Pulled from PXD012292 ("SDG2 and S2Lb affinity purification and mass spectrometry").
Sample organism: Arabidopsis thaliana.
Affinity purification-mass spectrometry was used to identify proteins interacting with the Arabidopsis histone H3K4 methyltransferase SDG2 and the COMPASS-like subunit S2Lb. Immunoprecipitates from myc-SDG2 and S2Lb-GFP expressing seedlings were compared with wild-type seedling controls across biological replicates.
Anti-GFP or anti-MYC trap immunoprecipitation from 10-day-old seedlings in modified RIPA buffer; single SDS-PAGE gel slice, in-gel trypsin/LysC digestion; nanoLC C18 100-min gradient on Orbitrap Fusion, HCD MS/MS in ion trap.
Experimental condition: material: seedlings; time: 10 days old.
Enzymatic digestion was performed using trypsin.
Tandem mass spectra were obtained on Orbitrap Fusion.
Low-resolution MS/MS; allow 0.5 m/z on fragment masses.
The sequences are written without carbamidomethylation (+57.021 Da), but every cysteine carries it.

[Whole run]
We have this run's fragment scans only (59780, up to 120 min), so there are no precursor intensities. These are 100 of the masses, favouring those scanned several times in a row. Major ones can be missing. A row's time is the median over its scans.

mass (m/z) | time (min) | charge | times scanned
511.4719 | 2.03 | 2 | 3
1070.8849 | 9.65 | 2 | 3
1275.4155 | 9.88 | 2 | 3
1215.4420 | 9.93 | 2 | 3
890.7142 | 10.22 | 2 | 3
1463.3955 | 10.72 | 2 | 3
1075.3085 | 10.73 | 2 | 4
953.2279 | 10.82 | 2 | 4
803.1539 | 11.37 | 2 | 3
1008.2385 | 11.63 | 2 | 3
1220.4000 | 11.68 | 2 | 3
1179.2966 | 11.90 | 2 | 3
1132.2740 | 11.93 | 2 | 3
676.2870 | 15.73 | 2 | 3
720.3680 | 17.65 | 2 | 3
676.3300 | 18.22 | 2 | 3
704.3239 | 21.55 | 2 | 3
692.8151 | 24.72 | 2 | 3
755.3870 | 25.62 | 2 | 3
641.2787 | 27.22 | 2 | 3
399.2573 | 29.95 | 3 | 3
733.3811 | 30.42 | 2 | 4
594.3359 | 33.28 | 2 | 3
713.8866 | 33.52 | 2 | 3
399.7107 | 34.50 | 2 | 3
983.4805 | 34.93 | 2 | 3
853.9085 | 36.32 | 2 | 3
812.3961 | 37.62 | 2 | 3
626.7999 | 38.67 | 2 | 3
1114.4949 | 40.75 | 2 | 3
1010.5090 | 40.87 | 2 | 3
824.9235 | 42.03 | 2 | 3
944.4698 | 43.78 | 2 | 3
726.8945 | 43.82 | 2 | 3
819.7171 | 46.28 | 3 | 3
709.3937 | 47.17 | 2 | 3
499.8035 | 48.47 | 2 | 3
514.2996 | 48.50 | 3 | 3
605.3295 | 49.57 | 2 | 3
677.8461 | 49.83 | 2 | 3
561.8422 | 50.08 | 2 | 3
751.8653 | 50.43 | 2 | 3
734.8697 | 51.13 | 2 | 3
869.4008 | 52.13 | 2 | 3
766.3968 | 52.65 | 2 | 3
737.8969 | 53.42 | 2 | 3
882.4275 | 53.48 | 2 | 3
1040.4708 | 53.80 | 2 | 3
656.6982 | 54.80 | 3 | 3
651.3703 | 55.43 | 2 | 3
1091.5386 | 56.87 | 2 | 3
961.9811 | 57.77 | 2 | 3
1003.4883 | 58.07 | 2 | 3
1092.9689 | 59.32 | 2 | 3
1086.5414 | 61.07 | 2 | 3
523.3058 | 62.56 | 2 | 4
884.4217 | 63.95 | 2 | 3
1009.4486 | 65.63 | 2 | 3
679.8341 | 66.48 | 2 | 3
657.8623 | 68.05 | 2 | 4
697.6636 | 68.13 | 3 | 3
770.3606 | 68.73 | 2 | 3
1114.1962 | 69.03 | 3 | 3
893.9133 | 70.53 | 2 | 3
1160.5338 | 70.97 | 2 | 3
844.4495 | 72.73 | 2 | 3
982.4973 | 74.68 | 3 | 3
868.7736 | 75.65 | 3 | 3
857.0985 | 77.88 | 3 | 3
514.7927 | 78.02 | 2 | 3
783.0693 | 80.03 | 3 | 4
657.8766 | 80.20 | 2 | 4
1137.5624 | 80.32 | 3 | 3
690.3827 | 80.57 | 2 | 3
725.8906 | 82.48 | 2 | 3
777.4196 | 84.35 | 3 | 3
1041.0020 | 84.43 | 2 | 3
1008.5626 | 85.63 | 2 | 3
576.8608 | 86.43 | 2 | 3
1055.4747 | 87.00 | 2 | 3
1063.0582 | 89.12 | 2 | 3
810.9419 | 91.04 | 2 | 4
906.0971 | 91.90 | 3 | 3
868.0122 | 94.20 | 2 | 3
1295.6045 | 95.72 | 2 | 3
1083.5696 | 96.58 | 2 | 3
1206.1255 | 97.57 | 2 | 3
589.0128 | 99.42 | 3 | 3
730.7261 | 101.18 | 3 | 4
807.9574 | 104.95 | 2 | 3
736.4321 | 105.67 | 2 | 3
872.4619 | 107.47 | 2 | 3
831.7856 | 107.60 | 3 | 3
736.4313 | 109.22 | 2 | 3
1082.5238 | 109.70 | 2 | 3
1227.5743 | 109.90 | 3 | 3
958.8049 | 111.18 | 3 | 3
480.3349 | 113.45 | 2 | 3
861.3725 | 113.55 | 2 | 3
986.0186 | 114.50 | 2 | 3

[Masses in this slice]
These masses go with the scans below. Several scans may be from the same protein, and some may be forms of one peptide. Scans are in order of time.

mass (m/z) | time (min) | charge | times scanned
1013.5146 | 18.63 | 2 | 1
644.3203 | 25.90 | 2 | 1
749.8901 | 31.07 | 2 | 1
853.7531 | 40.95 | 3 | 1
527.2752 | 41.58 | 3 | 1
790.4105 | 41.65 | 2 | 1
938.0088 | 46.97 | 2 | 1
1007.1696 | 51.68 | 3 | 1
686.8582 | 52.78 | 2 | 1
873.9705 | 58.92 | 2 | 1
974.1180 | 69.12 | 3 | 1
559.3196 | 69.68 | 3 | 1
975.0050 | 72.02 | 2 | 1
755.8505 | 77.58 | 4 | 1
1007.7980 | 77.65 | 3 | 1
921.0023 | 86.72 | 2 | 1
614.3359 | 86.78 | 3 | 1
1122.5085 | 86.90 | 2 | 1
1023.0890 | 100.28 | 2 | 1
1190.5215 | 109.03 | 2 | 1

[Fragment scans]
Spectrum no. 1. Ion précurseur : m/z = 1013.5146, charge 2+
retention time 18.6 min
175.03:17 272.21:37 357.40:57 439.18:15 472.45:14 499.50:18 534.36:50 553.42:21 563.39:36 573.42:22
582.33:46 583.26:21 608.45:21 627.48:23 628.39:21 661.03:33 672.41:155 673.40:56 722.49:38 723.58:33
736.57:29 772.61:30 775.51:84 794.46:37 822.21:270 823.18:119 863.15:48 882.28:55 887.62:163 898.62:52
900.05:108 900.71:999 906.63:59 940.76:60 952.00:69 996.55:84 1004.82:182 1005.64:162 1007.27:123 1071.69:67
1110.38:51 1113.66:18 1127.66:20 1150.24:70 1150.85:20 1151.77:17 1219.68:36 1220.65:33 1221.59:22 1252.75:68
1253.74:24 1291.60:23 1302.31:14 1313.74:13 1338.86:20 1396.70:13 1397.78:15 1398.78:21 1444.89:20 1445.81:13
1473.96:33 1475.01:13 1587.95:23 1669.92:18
Peptide call: LTSHNCYSQQPKPQPIK [high]
From: Ubiquitin C-terminal hydrolase 12 (UBP12, Q9FPT1) (or a close relative)
Labelled peaks:
357.40 y3
439.18 b4
553.42 b5
582.33 y5
583.26 y5 iso1
794.46 y13^2
863.15 y14^2
906.63 y15^2
1004.82 p-H2O^2
1219.68 b10
1220.65 b10 iso1
1444.89 b12
1445.81 b12 iso1
1587.95 y13

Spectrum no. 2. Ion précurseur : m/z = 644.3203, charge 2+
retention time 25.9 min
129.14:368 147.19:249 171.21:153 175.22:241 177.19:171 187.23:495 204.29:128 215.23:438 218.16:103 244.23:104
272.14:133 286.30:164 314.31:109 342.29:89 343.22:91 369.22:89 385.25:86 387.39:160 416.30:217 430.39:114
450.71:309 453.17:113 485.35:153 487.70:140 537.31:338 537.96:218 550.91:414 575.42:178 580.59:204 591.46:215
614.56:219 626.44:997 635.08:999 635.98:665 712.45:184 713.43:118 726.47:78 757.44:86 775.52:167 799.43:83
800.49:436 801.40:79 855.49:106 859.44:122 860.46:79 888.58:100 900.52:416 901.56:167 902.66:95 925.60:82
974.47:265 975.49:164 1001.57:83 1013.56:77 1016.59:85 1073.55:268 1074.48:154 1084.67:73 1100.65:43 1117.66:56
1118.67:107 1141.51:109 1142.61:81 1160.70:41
Peptide call: TLVDFHGNEAGK [very high]
From: DUF21 domain-containing protein At4g33700 (CBSDUF6, Q8VZI2)
Labelled peaks:
129.14 y1-H2O
147.19 y1
187.23 a2
204.29 y2
215.23 b2
286.30 a3
314.31 b3
430.39 y8^2
487.70 y9^2
537.31 y10^2
575.42 y6
635.08 p-H2O^2
712.45 y7
859.44 y8
860.46 y8 iso1
974.47 y9
975.49 y9 iso1
1013.56 b9
1073.55 y10
1074.48 y10 iso1
1084.67 b10
1141.51 b11
1142.61 b11 iso1

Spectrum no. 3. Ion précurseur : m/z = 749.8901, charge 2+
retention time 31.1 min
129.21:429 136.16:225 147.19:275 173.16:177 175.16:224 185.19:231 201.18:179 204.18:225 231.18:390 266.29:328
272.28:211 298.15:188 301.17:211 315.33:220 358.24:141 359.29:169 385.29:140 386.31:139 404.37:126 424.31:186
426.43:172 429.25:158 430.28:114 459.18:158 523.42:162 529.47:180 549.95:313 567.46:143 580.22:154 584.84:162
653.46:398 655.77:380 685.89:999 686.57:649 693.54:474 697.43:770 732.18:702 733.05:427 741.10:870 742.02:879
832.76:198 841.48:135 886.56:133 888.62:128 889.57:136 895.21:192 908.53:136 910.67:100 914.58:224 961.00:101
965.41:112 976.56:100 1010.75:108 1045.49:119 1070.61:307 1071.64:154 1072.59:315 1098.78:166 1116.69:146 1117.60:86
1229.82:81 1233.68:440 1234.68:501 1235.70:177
Peptide call: KHYSDVFVVGGYK [very high]
From: Ubiquitin C-terminal hydrolase 12 (UBP12, Q9FPT1) (or a close relative)
Labelled peaks:
129.21 y1-H2O
136.16 imm(Y)
147.19 y1
266.29 b2
385.29 y7^2
424.31 y4
429.25 b3
523.42 y5
685.89 y12^2
741.10 p-H2O^2
976.56 b8
1070.61 y10
1071.64 y10 iso1
1233.68 y11

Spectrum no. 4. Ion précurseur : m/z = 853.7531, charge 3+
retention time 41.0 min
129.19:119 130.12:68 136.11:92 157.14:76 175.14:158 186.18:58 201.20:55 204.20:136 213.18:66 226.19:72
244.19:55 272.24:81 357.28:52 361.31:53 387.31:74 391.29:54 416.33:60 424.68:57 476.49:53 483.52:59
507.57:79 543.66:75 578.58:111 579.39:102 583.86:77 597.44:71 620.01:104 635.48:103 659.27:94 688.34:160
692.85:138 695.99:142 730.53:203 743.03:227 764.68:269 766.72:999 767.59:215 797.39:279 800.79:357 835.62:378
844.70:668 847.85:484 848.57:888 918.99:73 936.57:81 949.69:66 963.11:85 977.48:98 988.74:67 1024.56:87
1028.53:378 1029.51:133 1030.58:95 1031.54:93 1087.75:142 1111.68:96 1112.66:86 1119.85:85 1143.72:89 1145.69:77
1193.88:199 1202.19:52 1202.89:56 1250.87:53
Peptide call: RNHYVEGGDAGNRENFINELVR [very high]
From: Large ribosomal subunit protein uL30x (RPL7C, P60039) (or a close relative)
Labelled peaks:
129.19 a1
136.11 imm(Y)
157.14 y1-H2O
175.14 y1
387.31 y3
578.58 b11^2
766.72 y13^2
835.62 b15^2
847.85 p-H2O^3
936.57 y17-H2O^2
1028.53 b9
1029.51 b9 iso1
1143.72 b20^2
1202.19 y21^2

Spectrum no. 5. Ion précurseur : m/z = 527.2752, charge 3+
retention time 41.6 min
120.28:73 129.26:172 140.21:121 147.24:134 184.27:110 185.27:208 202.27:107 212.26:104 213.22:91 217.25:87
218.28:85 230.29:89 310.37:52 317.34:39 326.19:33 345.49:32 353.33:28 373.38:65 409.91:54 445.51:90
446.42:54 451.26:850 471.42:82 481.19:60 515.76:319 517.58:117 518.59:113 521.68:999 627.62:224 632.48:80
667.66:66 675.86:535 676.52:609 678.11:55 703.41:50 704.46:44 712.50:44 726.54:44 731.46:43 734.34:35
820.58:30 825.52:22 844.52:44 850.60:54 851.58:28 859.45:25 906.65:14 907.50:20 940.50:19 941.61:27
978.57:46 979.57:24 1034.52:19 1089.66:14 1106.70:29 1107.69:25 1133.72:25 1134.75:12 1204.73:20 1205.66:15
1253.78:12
Peptide call: QTPFQQFKEEVAK [very high]
From: Ubiquitin C-terminal hydrolase 12 (UBP12, Q9FPT1) (or a close relative)
Labelled peaks:
120.28 imm(F)
129.26 y1-H2O
147.24 y1
202.27 a2
212.26 b2-H2O
230.29 b2
310.37 b3-NH3
317.34 y3
451.26 y11^3
521.68 p-H2O^3
627.62 y10^2
632.48 b10^2
675.86 y11^2
703.41 y6
712.50 b6-H2O
726.54 y12^2
850.60 y7
851.58 y7 iso1
859.45 b7-H2O
978.57 y8
979.57 y8 iso1
1106.70 y9
1107.69 y9 iso1
1253.78 y10

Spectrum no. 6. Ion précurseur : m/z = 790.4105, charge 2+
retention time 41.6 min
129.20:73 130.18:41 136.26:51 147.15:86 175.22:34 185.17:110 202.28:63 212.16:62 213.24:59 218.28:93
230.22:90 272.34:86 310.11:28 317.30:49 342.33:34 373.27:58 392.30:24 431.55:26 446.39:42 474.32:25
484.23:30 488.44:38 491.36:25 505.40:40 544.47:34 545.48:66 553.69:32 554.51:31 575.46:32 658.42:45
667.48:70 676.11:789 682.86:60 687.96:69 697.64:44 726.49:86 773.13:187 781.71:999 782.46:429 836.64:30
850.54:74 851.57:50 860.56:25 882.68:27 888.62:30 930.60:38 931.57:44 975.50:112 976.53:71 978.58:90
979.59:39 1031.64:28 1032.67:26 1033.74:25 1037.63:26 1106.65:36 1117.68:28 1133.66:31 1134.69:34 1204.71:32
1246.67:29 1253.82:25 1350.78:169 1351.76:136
The same neutral mass as scan 5, in a different charge state and at about the same time. Recurring here: scan 5's b2, y1, y3, y7, y8, y10, y11^2 and y12^2.
Peptide call: QTPFQQFKEEVAK [very high]
From: Ubiquitin C-terminal hydrolase 12 (UBP12, Q9FPT1) (or a close relative)
Labelled peaks:
129.20 y1-H2O
147.15 y1
202.28 a2
212.16 b2-H2O
218.28 y2
230.22 b2
310.11 b3-NH3
317.30 y3
474.32 b4
575.46 y5
676.11 y11^2
726.49 y12^2
781.71 p-H2O^2
850.54 y7
851.57 y7 iso1
978.58 y8
979.59 y8 iso1
1117.68 b9-NH3
1134.69 b9
1246.67 b10-NH3
1253.82 y10
1350.78 y11
1351.76 y11 iso1

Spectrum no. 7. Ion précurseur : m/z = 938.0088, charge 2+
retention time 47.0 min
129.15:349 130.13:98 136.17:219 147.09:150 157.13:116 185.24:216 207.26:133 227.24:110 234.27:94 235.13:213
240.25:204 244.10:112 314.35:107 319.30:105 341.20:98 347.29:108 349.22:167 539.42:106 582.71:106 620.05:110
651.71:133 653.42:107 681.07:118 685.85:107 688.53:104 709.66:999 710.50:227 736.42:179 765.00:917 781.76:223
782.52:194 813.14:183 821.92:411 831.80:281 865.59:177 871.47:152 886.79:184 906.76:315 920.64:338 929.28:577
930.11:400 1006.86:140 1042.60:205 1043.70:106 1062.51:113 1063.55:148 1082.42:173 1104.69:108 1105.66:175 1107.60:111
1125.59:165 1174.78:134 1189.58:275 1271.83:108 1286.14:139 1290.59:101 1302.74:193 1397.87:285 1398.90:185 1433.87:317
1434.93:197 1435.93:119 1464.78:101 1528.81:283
Peptide call: ALEKPKEDEFVLELSK [very high]
From: Ubiquitin C-terminal hydrolase 12 (UBP12, Q9FPT1)
Labelled peaks:
129.15 y1-H2O
147.09 y1
157.13 a2
185.24 b2
234.27 y2
314.35 b3
347.29 y3
539.42 b5
688.53 y6
765.00 b13^2
781.76 y13^2
821.92 b14^2
929.28 p-H2O^2
1433.87 y12
1434.93 y12 iso1
1528.81 b13

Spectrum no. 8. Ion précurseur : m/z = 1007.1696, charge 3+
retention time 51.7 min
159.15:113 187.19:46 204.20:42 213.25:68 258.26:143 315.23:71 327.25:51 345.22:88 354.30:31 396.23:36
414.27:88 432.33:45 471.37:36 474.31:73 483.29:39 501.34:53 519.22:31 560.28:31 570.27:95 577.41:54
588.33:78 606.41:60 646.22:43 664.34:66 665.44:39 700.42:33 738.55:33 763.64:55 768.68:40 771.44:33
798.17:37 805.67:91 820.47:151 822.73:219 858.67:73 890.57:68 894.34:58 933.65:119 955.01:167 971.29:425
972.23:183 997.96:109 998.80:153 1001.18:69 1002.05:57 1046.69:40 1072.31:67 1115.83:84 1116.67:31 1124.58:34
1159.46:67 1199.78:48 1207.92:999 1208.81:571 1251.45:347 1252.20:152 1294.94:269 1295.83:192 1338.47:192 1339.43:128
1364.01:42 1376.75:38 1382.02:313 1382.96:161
Peptide call: SAVSSSSPSSSDPEAPKQPFIIGVSGGTASGK [very high]
From: Uridine/cytidine kinase UKL1, chloroplastic (UKL1, Q9FKS0)
Labelled peaks:
159.15 b2
187.19 y2-NH3
204.20 y2
258.26 b3
327.25 b4-H2O
345.22 b4
414.27 b5-H2O
432.33 b5
501.34 b6-H2O
519.22 b6
560.28 y7-NH3
577.41 y7
588.33 b7-H2O
606.41 b7
664.34 y8
805.67 y25^3
820.47 y10
822.73 y17^2
933.65 y11
971.29 y20^2
1046.69 y12
1072.31 y22^2
1115.83 y23^2
1207.92 y25^2
1251.45 y26^2
1294.94 y27^2
1338.47 y28^2
1376.75 b15
1382.02 y29^2

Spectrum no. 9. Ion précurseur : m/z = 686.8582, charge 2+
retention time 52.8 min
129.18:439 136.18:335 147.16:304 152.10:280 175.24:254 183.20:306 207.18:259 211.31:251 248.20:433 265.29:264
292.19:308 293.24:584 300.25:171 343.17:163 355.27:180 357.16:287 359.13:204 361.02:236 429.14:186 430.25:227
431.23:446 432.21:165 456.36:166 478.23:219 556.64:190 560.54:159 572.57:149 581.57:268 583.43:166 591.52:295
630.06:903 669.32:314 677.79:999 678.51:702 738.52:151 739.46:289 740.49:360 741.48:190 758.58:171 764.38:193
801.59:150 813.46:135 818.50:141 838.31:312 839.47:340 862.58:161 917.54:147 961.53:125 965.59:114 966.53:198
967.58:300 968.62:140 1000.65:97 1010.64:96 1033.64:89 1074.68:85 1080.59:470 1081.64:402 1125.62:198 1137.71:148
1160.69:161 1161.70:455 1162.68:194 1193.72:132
Peptide call: (+42.01)-HLYVQVIDDTK [moderate]
From: Large ribosomal subunit protein uL18c (RPL18, Q9SX68), if the peptide is right
Labelled peaks:
129.18 y1-H2O
136.18 imm(Y)
147.16 y1
152.10 a1
248.20 y2
265.29 a2
293.24 b2
456.36 b3
478.23 y4
677.79 p-H2O^2
764.38 b6-H2O
818.50 y7
917.54 y8
1010.64 b8
1080.59 y9
1081.64 y9 iso1
1125.62 b9
1193.72 y10

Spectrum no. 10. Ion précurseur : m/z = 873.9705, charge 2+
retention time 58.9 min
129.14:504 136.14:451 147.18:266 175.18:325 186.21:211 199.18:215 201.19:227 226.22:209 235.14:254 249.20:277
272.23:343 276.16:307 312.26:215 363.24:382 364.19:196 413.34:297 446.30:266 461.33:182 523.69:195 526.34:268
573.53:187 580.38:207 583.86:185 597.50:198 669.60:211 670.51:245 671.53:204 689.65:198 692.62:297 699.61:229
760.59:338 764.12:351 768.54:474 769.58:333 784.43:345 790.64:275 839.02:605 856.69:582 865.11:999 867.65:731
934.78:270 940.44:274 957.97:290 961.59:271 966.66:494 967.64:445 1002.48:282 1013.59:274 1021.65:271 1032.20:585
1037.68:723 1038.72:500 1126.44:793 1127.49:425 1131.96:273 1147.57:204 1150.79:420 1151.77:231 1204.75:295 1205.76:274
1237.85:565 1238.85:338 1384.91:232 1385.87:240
Peptide call: YAQFSLAVVNQIHTR [very high]
From: Ubiquitin C-terminal hydrolase 12 (UBP12, Q9FPT1)
Labelled peaks:
175.18 y1
235.14 b2
276.16 y2
363.24 b3
413.34 y3
526.34 y4
580.38 b5-NH3
597.50 b5
768.54 y6
865.11 p-H2O^2
867.65 y7
961.59 b9-H2O
966.66 y8
1037.68 y9
1038.72 y9 iso1
1150.79 y10
1151.77 y10 iso1
1204.75 b11-NH3
1205.76 b11-NH3 iso1
1237.85 y11
1238.85 y11 iso1
1384.91 y12
1385.87 y12 iso1

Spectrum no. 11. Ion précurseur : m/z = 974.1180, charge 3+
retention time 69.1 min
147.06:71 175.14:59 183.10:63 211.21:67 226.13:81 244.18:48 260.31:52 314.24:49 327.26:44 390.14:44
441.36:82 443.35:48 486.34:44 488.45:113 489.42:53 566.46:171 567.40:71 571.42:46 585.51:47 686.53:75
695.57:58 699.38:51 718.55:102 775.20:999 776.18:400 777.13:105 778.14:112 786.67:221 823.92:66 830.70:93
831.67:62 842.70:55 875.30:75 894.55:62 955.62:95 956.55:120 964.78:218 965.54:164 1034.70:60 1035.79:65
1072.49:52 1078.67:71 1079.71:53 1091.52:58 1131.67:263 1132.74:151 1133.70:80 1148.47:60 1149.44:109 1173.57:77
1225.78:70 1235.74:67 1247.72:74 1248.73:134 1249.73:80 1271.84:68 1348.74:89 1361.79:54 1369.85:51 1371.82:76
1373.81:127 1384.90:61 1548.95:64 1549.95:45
Peptide call: ALEEQYGGEEELPQTNPGFNNNPPFK isolated at M+1 [low] / ALEEQYGGEEELPQTN(+0.98)PGFNNNPPFK [very low] / ALEEQYGGEEELPQTNPGFN(+0.98)NNPPFK [very low]
From: Ubiquitin C-terminal hydrolase 12 (UBP12, Q9FPT1), if the peptide is right
Labelled peaks under the best match:
147.06 y1
314.24 b3
443.35 b4
488.45 y4
566.46 y10^2
571.42 b5
585.51 y5-NH3
699.38 y6-NH3
786.67 y14^2
830.70 y7
831.67 y7 iso1
1034.70 y9
1131.67 y10
1132.74 y10 iso1
1235.74 b11
1348.74 b12

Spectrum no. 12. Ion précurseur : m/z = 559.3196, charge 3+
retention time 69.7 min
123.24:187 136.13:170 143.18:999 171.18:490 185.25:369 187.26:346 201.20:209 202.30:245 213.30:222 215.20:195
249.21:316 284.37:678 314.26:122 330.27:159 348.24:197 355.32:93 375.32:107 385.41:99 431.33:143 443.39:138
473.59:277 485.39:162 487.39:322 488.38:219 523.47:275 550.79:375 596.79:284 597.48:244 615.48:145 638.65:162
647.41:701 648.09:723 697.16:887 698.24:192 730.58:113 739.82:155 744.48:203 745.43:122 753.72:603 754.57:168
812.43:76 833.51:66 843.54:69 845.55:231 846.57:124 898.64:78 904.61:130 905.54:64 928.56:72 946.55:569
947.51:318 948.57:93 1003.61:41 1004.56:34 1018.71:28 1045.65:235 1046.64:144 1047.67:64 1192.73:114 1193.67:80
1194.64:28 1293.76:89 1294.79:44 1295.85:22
Peptide call: GLLVTFVTTEKPWGK [very high]
From: UDP-glycosyltransferase 84A3 (UGT84A3, O23401)
Labelled peaks:
143.18 a2
171.18 b2
284.37 b3
355.32 a4
487.39 y4
523.47 y9^2
596.79 y10^2
615.48 y5
638.65 y11-H2O^2
647.41 y11^2
697.16 y12^2
730.58 b7
744.48 y6
745.43 y6 iso1
753.72 y13^2
845.55 y7
846.57 y7 iso1
928.56 y8-H2O
946.55 y8
947.51 y8 iso1
1045.65 y9
1046.64 y9 iso1
1192.73 y10
1193.67 y10 iso1
1293.76 y11
1294.79 y11 iso1

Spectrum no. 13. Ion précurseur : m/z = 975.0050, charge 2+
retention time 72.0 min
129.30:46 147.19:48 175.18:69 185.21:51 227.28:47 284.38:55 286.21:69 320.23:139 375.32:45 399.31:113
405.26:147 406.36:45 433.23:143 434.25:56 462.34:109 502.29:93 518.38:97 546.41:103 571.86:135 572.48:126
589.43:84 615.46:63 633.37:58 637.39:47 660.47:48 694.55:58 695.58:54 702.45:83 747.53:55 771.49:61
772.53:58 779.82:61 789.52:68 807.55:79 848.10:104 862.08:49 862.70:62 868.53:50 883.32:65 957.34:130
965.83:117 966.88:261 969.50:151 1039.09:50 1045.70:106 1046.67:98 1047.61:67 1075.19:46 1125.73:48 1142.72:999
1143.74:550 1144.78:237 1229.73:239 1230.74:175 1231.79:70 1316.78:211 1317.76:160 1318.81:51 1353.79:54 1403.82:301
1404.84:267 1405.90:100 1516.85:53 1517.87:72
Peptide call: FDGLLSSSPPNSSVVSSLR [very high]
From: Uridine/cytidine kinase UKL1, chloroplastic (UKL1, Q9FKS0)
Labelled peaks:
175.18 y1
320.23 b3
375.32 y3
405.26 a4
433.23 b4
434.25 b4 iso1
462.34 y4
518.38 a5
546.41 b5
571.86 y11^2
633.37 b6
660.47 y6
702.45 b7-H2O
747.53 y7
789.52 b8-H2O
807.55 b8
966.88 p-NH3^2
1045.70 y10
1125.73 y11-NH3
1142.72 y11
1143.74 y11 iso1
1229.73 y12
1230.74 y12 iso1
1316.78 y13
1317.76 y13 iso1
1403.82 y14
1404.84 y14 iso1
1516.85 y15

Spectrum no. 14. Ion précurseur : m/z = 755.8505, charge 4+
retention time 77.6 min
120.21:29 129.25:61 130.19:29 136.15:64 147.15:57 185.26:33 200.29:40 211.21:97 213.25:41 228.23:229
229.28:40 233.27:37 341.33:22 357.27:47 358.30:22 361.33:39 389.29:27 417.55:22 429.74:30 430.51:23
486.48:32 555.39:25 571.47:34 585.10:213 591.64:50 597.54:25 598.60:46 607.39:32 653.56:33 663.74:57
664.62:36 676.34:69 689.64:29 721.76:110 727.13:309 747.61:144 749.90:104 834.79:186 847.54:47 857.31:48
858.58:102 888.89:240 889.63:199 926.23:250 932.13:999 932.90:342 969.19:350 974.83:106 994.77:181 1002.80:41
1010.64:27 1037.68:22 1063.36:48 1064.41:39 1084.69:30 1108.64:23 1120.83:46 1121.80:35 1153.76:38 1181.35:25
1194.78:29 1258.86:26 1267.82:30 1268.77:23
Peptide call: VQEYNFDHPDAFDTEQLLHCAETLK [very high]
From: Uridine/cytidine kinase UKL1, chloroplastic (UKL1, Q9FKS0)
Labelled peaks:
120.21 imm(F)
129.25 y1-H2O
136.15 imm(Y)
147.15 y1
200.29 a2
211.21 b2-NH3
228.23 b2
357.27 b3
486.48 y8^2
721.76 y12^2 or y6
747.61 y19^3
834.79 y21^3
858.58 y7
888.89 y15^2 or y22^3
926.23 y23-H2O^3 or y23-NH3^3
932.13 y23^3
969.19 b16^2
974.83 y24^3
994.77 y17^2
1063.36 y18^2
1084.69 y9
1120.83 y19^2

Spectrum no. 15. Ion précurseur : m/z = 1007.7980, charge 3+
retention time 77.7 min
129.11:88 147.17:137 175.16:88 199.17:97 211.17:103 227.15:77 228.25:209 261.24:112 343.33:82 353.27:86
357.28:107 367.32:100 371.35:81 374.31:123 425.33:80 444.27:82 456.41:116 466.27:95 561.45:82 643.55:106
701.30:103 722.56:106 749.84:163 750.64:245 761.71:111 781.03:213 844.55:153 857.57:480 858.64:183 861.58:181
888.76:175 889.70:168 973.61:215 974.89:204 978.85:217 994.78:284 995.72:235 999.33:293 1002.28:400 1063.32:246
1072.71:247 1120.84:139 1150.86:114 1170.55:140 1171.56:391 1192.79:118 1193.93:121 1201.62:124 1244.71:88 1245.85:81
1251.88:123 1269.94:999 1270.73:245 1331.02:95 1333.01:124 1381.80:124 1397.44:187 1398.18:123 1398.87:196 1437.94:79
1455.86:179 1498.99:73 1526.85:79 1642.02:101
Peptide call: VQEYNFDHPDAFDTEQLLHCAETLK isolated at M+1 [moderate] / VQEYNFDHPDAFDTEQ(+0.98)LLHCAETLK [very low] / VQEYN(+0.98)FDHPDAFDTEQLLHCAETLK [very low]
The extra dalton could be deamidation or an isotope peak.
From: Uridine/cytidine kinase UKL1, chloroplastic (UKL1, Q9FKS0)
Labelled peaks under the best match:
129.11 y1-H2O
147.17 y1
211.17 b2-NH3
228.25 b2
343.33 y3-H2O
357.28 b3
561.45 y5
781.03 b13-H2O^2
888.76 y15^2
974.89 y24^3
994.78 y17^2
1063.32 y18^2
1120.84 y19^2
1150.86 b19^2
1331.02 b22^2
1333.01 y22^2
1397.44 y23^2
1437.94 b24^2

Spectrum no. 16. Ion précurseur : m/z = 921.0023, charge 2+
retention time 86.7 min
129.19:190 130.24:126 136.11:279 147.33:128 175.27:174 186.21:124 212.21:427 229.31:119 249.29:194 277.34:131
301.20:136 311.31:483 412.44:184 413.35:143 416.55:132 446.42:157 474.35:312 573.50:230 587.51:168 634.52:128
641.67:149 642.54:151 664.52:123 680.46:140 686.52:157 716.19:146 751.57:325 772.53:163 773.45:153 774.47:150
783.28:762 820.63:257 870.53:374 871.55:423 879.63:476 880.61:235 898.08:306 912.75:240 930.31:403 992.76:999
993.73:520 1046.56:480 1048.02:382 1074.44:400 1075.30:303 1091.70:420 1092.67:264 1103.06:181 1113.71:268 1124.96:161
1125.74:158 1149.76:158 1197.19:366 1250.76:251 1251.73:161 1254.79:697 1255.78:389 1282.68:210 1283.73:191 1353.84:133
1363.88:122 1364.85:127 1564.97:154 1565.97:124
Peptide call: IYPNVYVIQSTFQIR [very high]
From: Uridine/cytidine kinase UKL1, chloroplastic (UKL1, Q9FKS0)
Labelled peaks:
136.11 imm(Y)
175.27 y1
249.29 a2
277.34 b2
587.51 b5
664.52 y5
751.57 y6
783.28 y13^2
879.63 y7
880.61 y7 iso1
992.76 y8
993.73 y8 iso1
1091.70 y9
1092.67 y9 iso1
1149.76 a10
1254.79 y10
1255.78 y10 iso1
1353.84 y11
1564.97 y13
1565.97 y13 iso1

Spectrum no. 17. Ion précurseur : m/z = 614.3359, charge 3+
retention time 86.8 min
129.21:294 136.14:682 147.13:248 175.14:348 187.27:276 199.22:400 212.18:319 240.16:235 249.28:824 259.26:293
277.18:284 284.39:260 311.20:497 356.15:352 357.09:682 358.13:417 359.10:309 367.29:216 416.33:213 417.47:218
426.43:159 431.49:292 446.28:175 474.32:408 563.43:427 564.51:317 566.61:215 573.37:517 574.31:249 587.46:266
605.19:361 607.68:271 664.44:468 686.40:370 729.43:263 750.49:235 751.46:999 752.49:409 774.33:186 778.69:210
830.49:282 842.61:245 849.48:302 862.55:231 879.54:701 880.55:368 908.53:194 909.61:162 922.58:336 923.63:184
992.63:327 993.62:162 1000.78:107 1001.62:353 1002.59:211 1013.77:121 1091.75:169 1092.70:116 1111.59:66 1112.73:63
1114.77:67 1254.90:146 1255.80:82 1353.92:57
The same neutral mass as scan 16, at another charge and at about the same time. The peaks in common include that scan's b5, y1, y5, y6, y7, y8, y9 and y11.
Peptide call: IYPNVYVIQSTFQIR [very high]
From: Uridine/cytidine kinase UKL1, chloroplastic (UKL1, Q9FKS0)
Labelled peaks:
136.14 imm(Y)
175.14 y1
249.28 a2
259.26 b2-H2O
277.18 b2
416.33 y3
431.49 y7-H2O^2
563.43 y4
587.46 b5
664.44 y5
750.49 b6
751.46 y6
752.49 y6 iso1
849.48 b7
879.54 y7
880.55 y7 iso1
992.63 y8
993.62 y8 iso1
1091.75 y9
1092.70 y9 iso1
1353.92 y11

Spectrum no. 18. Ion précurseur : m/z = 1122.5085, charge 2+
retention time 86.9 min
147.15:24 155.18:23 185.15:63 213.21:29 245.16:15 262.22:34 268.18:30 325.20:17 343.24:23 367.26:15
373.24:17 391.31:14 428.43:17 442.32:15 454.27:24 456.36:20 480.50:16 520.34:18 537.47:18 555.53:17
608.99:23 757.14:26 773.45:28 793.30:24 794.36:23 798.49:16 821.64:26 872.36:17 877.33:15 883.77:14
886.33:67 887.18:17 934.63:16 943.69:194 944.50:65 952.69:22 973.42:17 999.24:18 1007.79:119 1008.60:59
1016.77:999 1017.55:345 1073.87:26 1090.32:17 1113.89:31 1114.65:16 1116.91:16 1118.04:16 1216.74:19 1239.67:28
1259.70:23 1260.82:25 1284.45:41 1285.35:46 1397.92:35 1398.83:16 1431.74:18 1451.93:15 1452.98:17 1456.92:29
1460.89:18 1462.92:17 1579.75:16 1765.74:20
Peptide call: VIPGLGEFGDRYFGTDEEDQ [very high]
From: Uridine/cytidine kinase UKL1, chloroplastic (UKL1, Q9FKS0)
Labelled peaks:
147.15 y1
185.15 a2
213.21 b2
262.22 y2
793.30 y7
1007.79 y18-H2O^2
1016.77 y18^2
1259.70 y10

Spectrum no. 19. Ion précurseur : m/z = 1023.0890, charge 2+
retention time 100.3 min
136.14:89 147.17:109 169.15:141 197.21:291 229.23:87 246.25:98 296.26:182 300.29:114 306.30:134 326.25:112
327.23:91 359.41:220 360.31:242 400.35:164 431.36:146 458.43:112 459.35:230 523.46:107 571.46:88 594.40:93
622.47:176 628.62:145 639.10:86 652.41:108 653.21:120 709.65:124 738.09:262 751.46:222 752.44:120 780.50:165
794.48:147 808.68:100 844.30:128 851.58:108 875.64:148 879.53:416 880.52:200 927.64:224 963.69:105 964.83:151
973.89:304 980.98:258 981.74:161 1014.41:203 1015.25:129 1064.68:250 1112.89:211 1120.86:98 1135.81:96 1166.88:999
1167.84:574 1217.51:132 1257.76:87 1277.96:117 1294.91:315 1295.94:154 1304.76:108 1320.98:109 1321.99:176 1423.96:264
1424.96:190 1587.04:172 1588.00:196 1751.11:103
Peptide call: VPVYYEQPTNIIGLVLVK [very high]
From: DUF21 domain-containing protein At4g33700 (CBSDUF6, Q8VZI2)
Labelled peaks:
136.14 imm(Y)
147.17 y1
169.15 a2
197.21 b2
229.23 y2-NH3
246.25 y2
296.26 b3
359.41 y3
431.36 a4
458.43 y4
459.35 b4
571.46 y5
594.40 a5
622.47 b5
628.62 y6
751.46 b6
752.44 b6 iso1
851.58 a7
875.64 y15^2
879.53 b7
880.52 b7 iso1
964.83 y17-H2O^2
973.89 y17^2
1014.41 p-H2O^2
1166.88 y11
1167.84 y11 iso1
1294.91 y12
1295.94 y12 iso1
1304.76 b11
1423.96 y13
1424.96 y13 iso1
1587.04 y14
1588.00 b14

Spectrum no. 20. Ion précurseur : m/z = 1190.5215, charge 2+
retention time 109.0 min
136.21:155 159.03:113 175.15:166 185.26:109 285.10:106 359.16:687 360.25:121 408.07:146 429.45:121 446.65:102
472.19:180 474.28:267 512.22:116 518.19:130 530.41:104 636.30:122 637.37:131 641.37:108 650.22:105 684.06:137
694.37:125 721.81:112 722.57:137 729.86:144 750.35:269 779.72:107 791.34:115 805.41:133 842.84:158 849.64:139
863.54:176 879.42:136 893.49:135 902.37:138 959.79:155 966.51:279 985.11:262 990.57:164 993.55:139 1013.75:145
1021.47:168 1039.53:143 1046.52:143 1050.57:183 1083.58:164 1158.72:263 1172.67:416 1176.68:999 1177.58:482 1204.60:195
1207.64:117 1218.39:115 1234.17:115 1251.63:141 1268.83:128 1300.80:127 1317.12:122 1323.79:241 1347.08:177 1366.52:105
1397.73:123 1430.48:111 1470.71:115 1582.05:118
Peptide call: ESDWGFTSFM(+15.99)PLSELYDPSR [very high]
From: Ubiquitin C-terminal hydrolase 12 (UBP12, Q9FPT1)
Labelled peaks:
136.21 imm(Y)
159.03 imm(W)
175.15 y1
359.16 y3
360.25 y3 iso1
474.28 y4
518.19 b4
637.37 y5
694.37 a6
722.57 b6
750.35 y6
779.72 y13^2
805.41 b7-H2O
879.42 y7
966.51 y8
1039.53 b9-H2O
1158.72 y10-H2O
1176.68 y10
1177.58 y10 iso1
1204.60 b10
1323.79 y11
1470.71 y12

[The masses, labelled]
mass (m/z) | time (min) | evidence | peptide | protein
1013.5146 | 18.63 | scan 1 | LTSHNCYSQQPKPQPIK | UBP12 (or a close relative)
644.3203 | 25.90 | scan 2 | TLVDFHGNEAGK | CBSDUF6
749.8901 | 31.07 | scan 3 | KHYSDVFVVGGYK | UBP12 (or a close relative)
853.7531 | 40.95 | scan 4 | RNHYVEGGDAGNRENFINELVR | RPL7C (or a close relative)
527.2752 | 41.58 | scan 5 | QTPFQQFKEEVAK | UBP12 (or a close relative)
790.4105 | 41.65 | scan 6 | QTPFQQFKEEVAK | UBP12 (or a close relative)
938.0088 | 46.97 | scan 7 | ALEKPKEDEFVLELSK | UBP12
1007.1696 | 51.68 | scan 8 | SAVSSSSPSSSDPEAPKQPFIIGVSGGTASGK | UKL1
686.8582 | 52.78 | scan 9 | (+42.01)-HLYVQVIDDTK (uncertain) | RPL18, if the peptide is right
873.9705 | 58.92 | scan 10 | YAQFSLAVVNQIHTR | UBP12
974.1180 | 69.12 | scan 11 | ALEEQYGGEEELPQTNPGFNNNPPFK isolated at M+1 (uncertain) | UBP12, if the peptide is right
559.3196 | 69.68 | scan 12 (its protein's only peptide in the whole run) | GLLVTFVTTEKPWGK | UGT84A3 (rests on one peptide)
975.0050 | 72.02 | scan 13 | FDGLLSSSPPNSSVVSSLR | UKL1
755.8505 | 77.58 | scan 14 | VQEYNFDHPDAFDTEQLLHCAETLK | UKL1
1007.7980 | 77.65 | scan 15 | VQEYNFDHPDAFDTEQLLHCAETLK isolated at M+1 (uncertain) | UKL1
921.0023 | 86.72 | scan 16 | IYPNVYVIQSTFQIR | UKL1
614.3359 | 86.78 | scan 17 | IYPNVYVIQSTFQIR | UKL1
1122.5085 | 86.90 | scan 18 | VIPGLGEFGDRYFGTDEEDQ | UKL1
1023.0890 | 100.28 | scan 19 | VPVYYEQPTNIIGLVLVK | CBSDUF6
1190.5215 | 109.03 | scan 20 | ESDWGFTSFM(+15.99)PLSELYDPSR | UBP12

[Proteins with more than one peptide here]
- Scans 1, 3, 5, 6, 7, 10 and 20: 6 peptides of Ubiquitin C-terminal hydrolase 12 (UBP12, Q9FPT1). These scans cover residues 71-83, 117-131, 146-165, 604-616, 808-823 and 848-864 of its 1116 residues. 3 of the peptides could also come from a close relative. Scan 11 may belong here too.
- Scans 2 and 19: 2 peptides of DUF21 domain-containing protein At4g33700 (CBSDUF6, Q8VZI2). These scans cover residues 172-183 and 241-258 of its 424 residues.
- Scans 8, 13, 14, 15, 16, 17 and 18: 5 peptides of Uridine/cytidine kinase UKL1, chloroplastic (UKL1, Q9FKS0). These scans cover residues 25-75, 111-135, 271-285 and 467-486 of its 486 residues.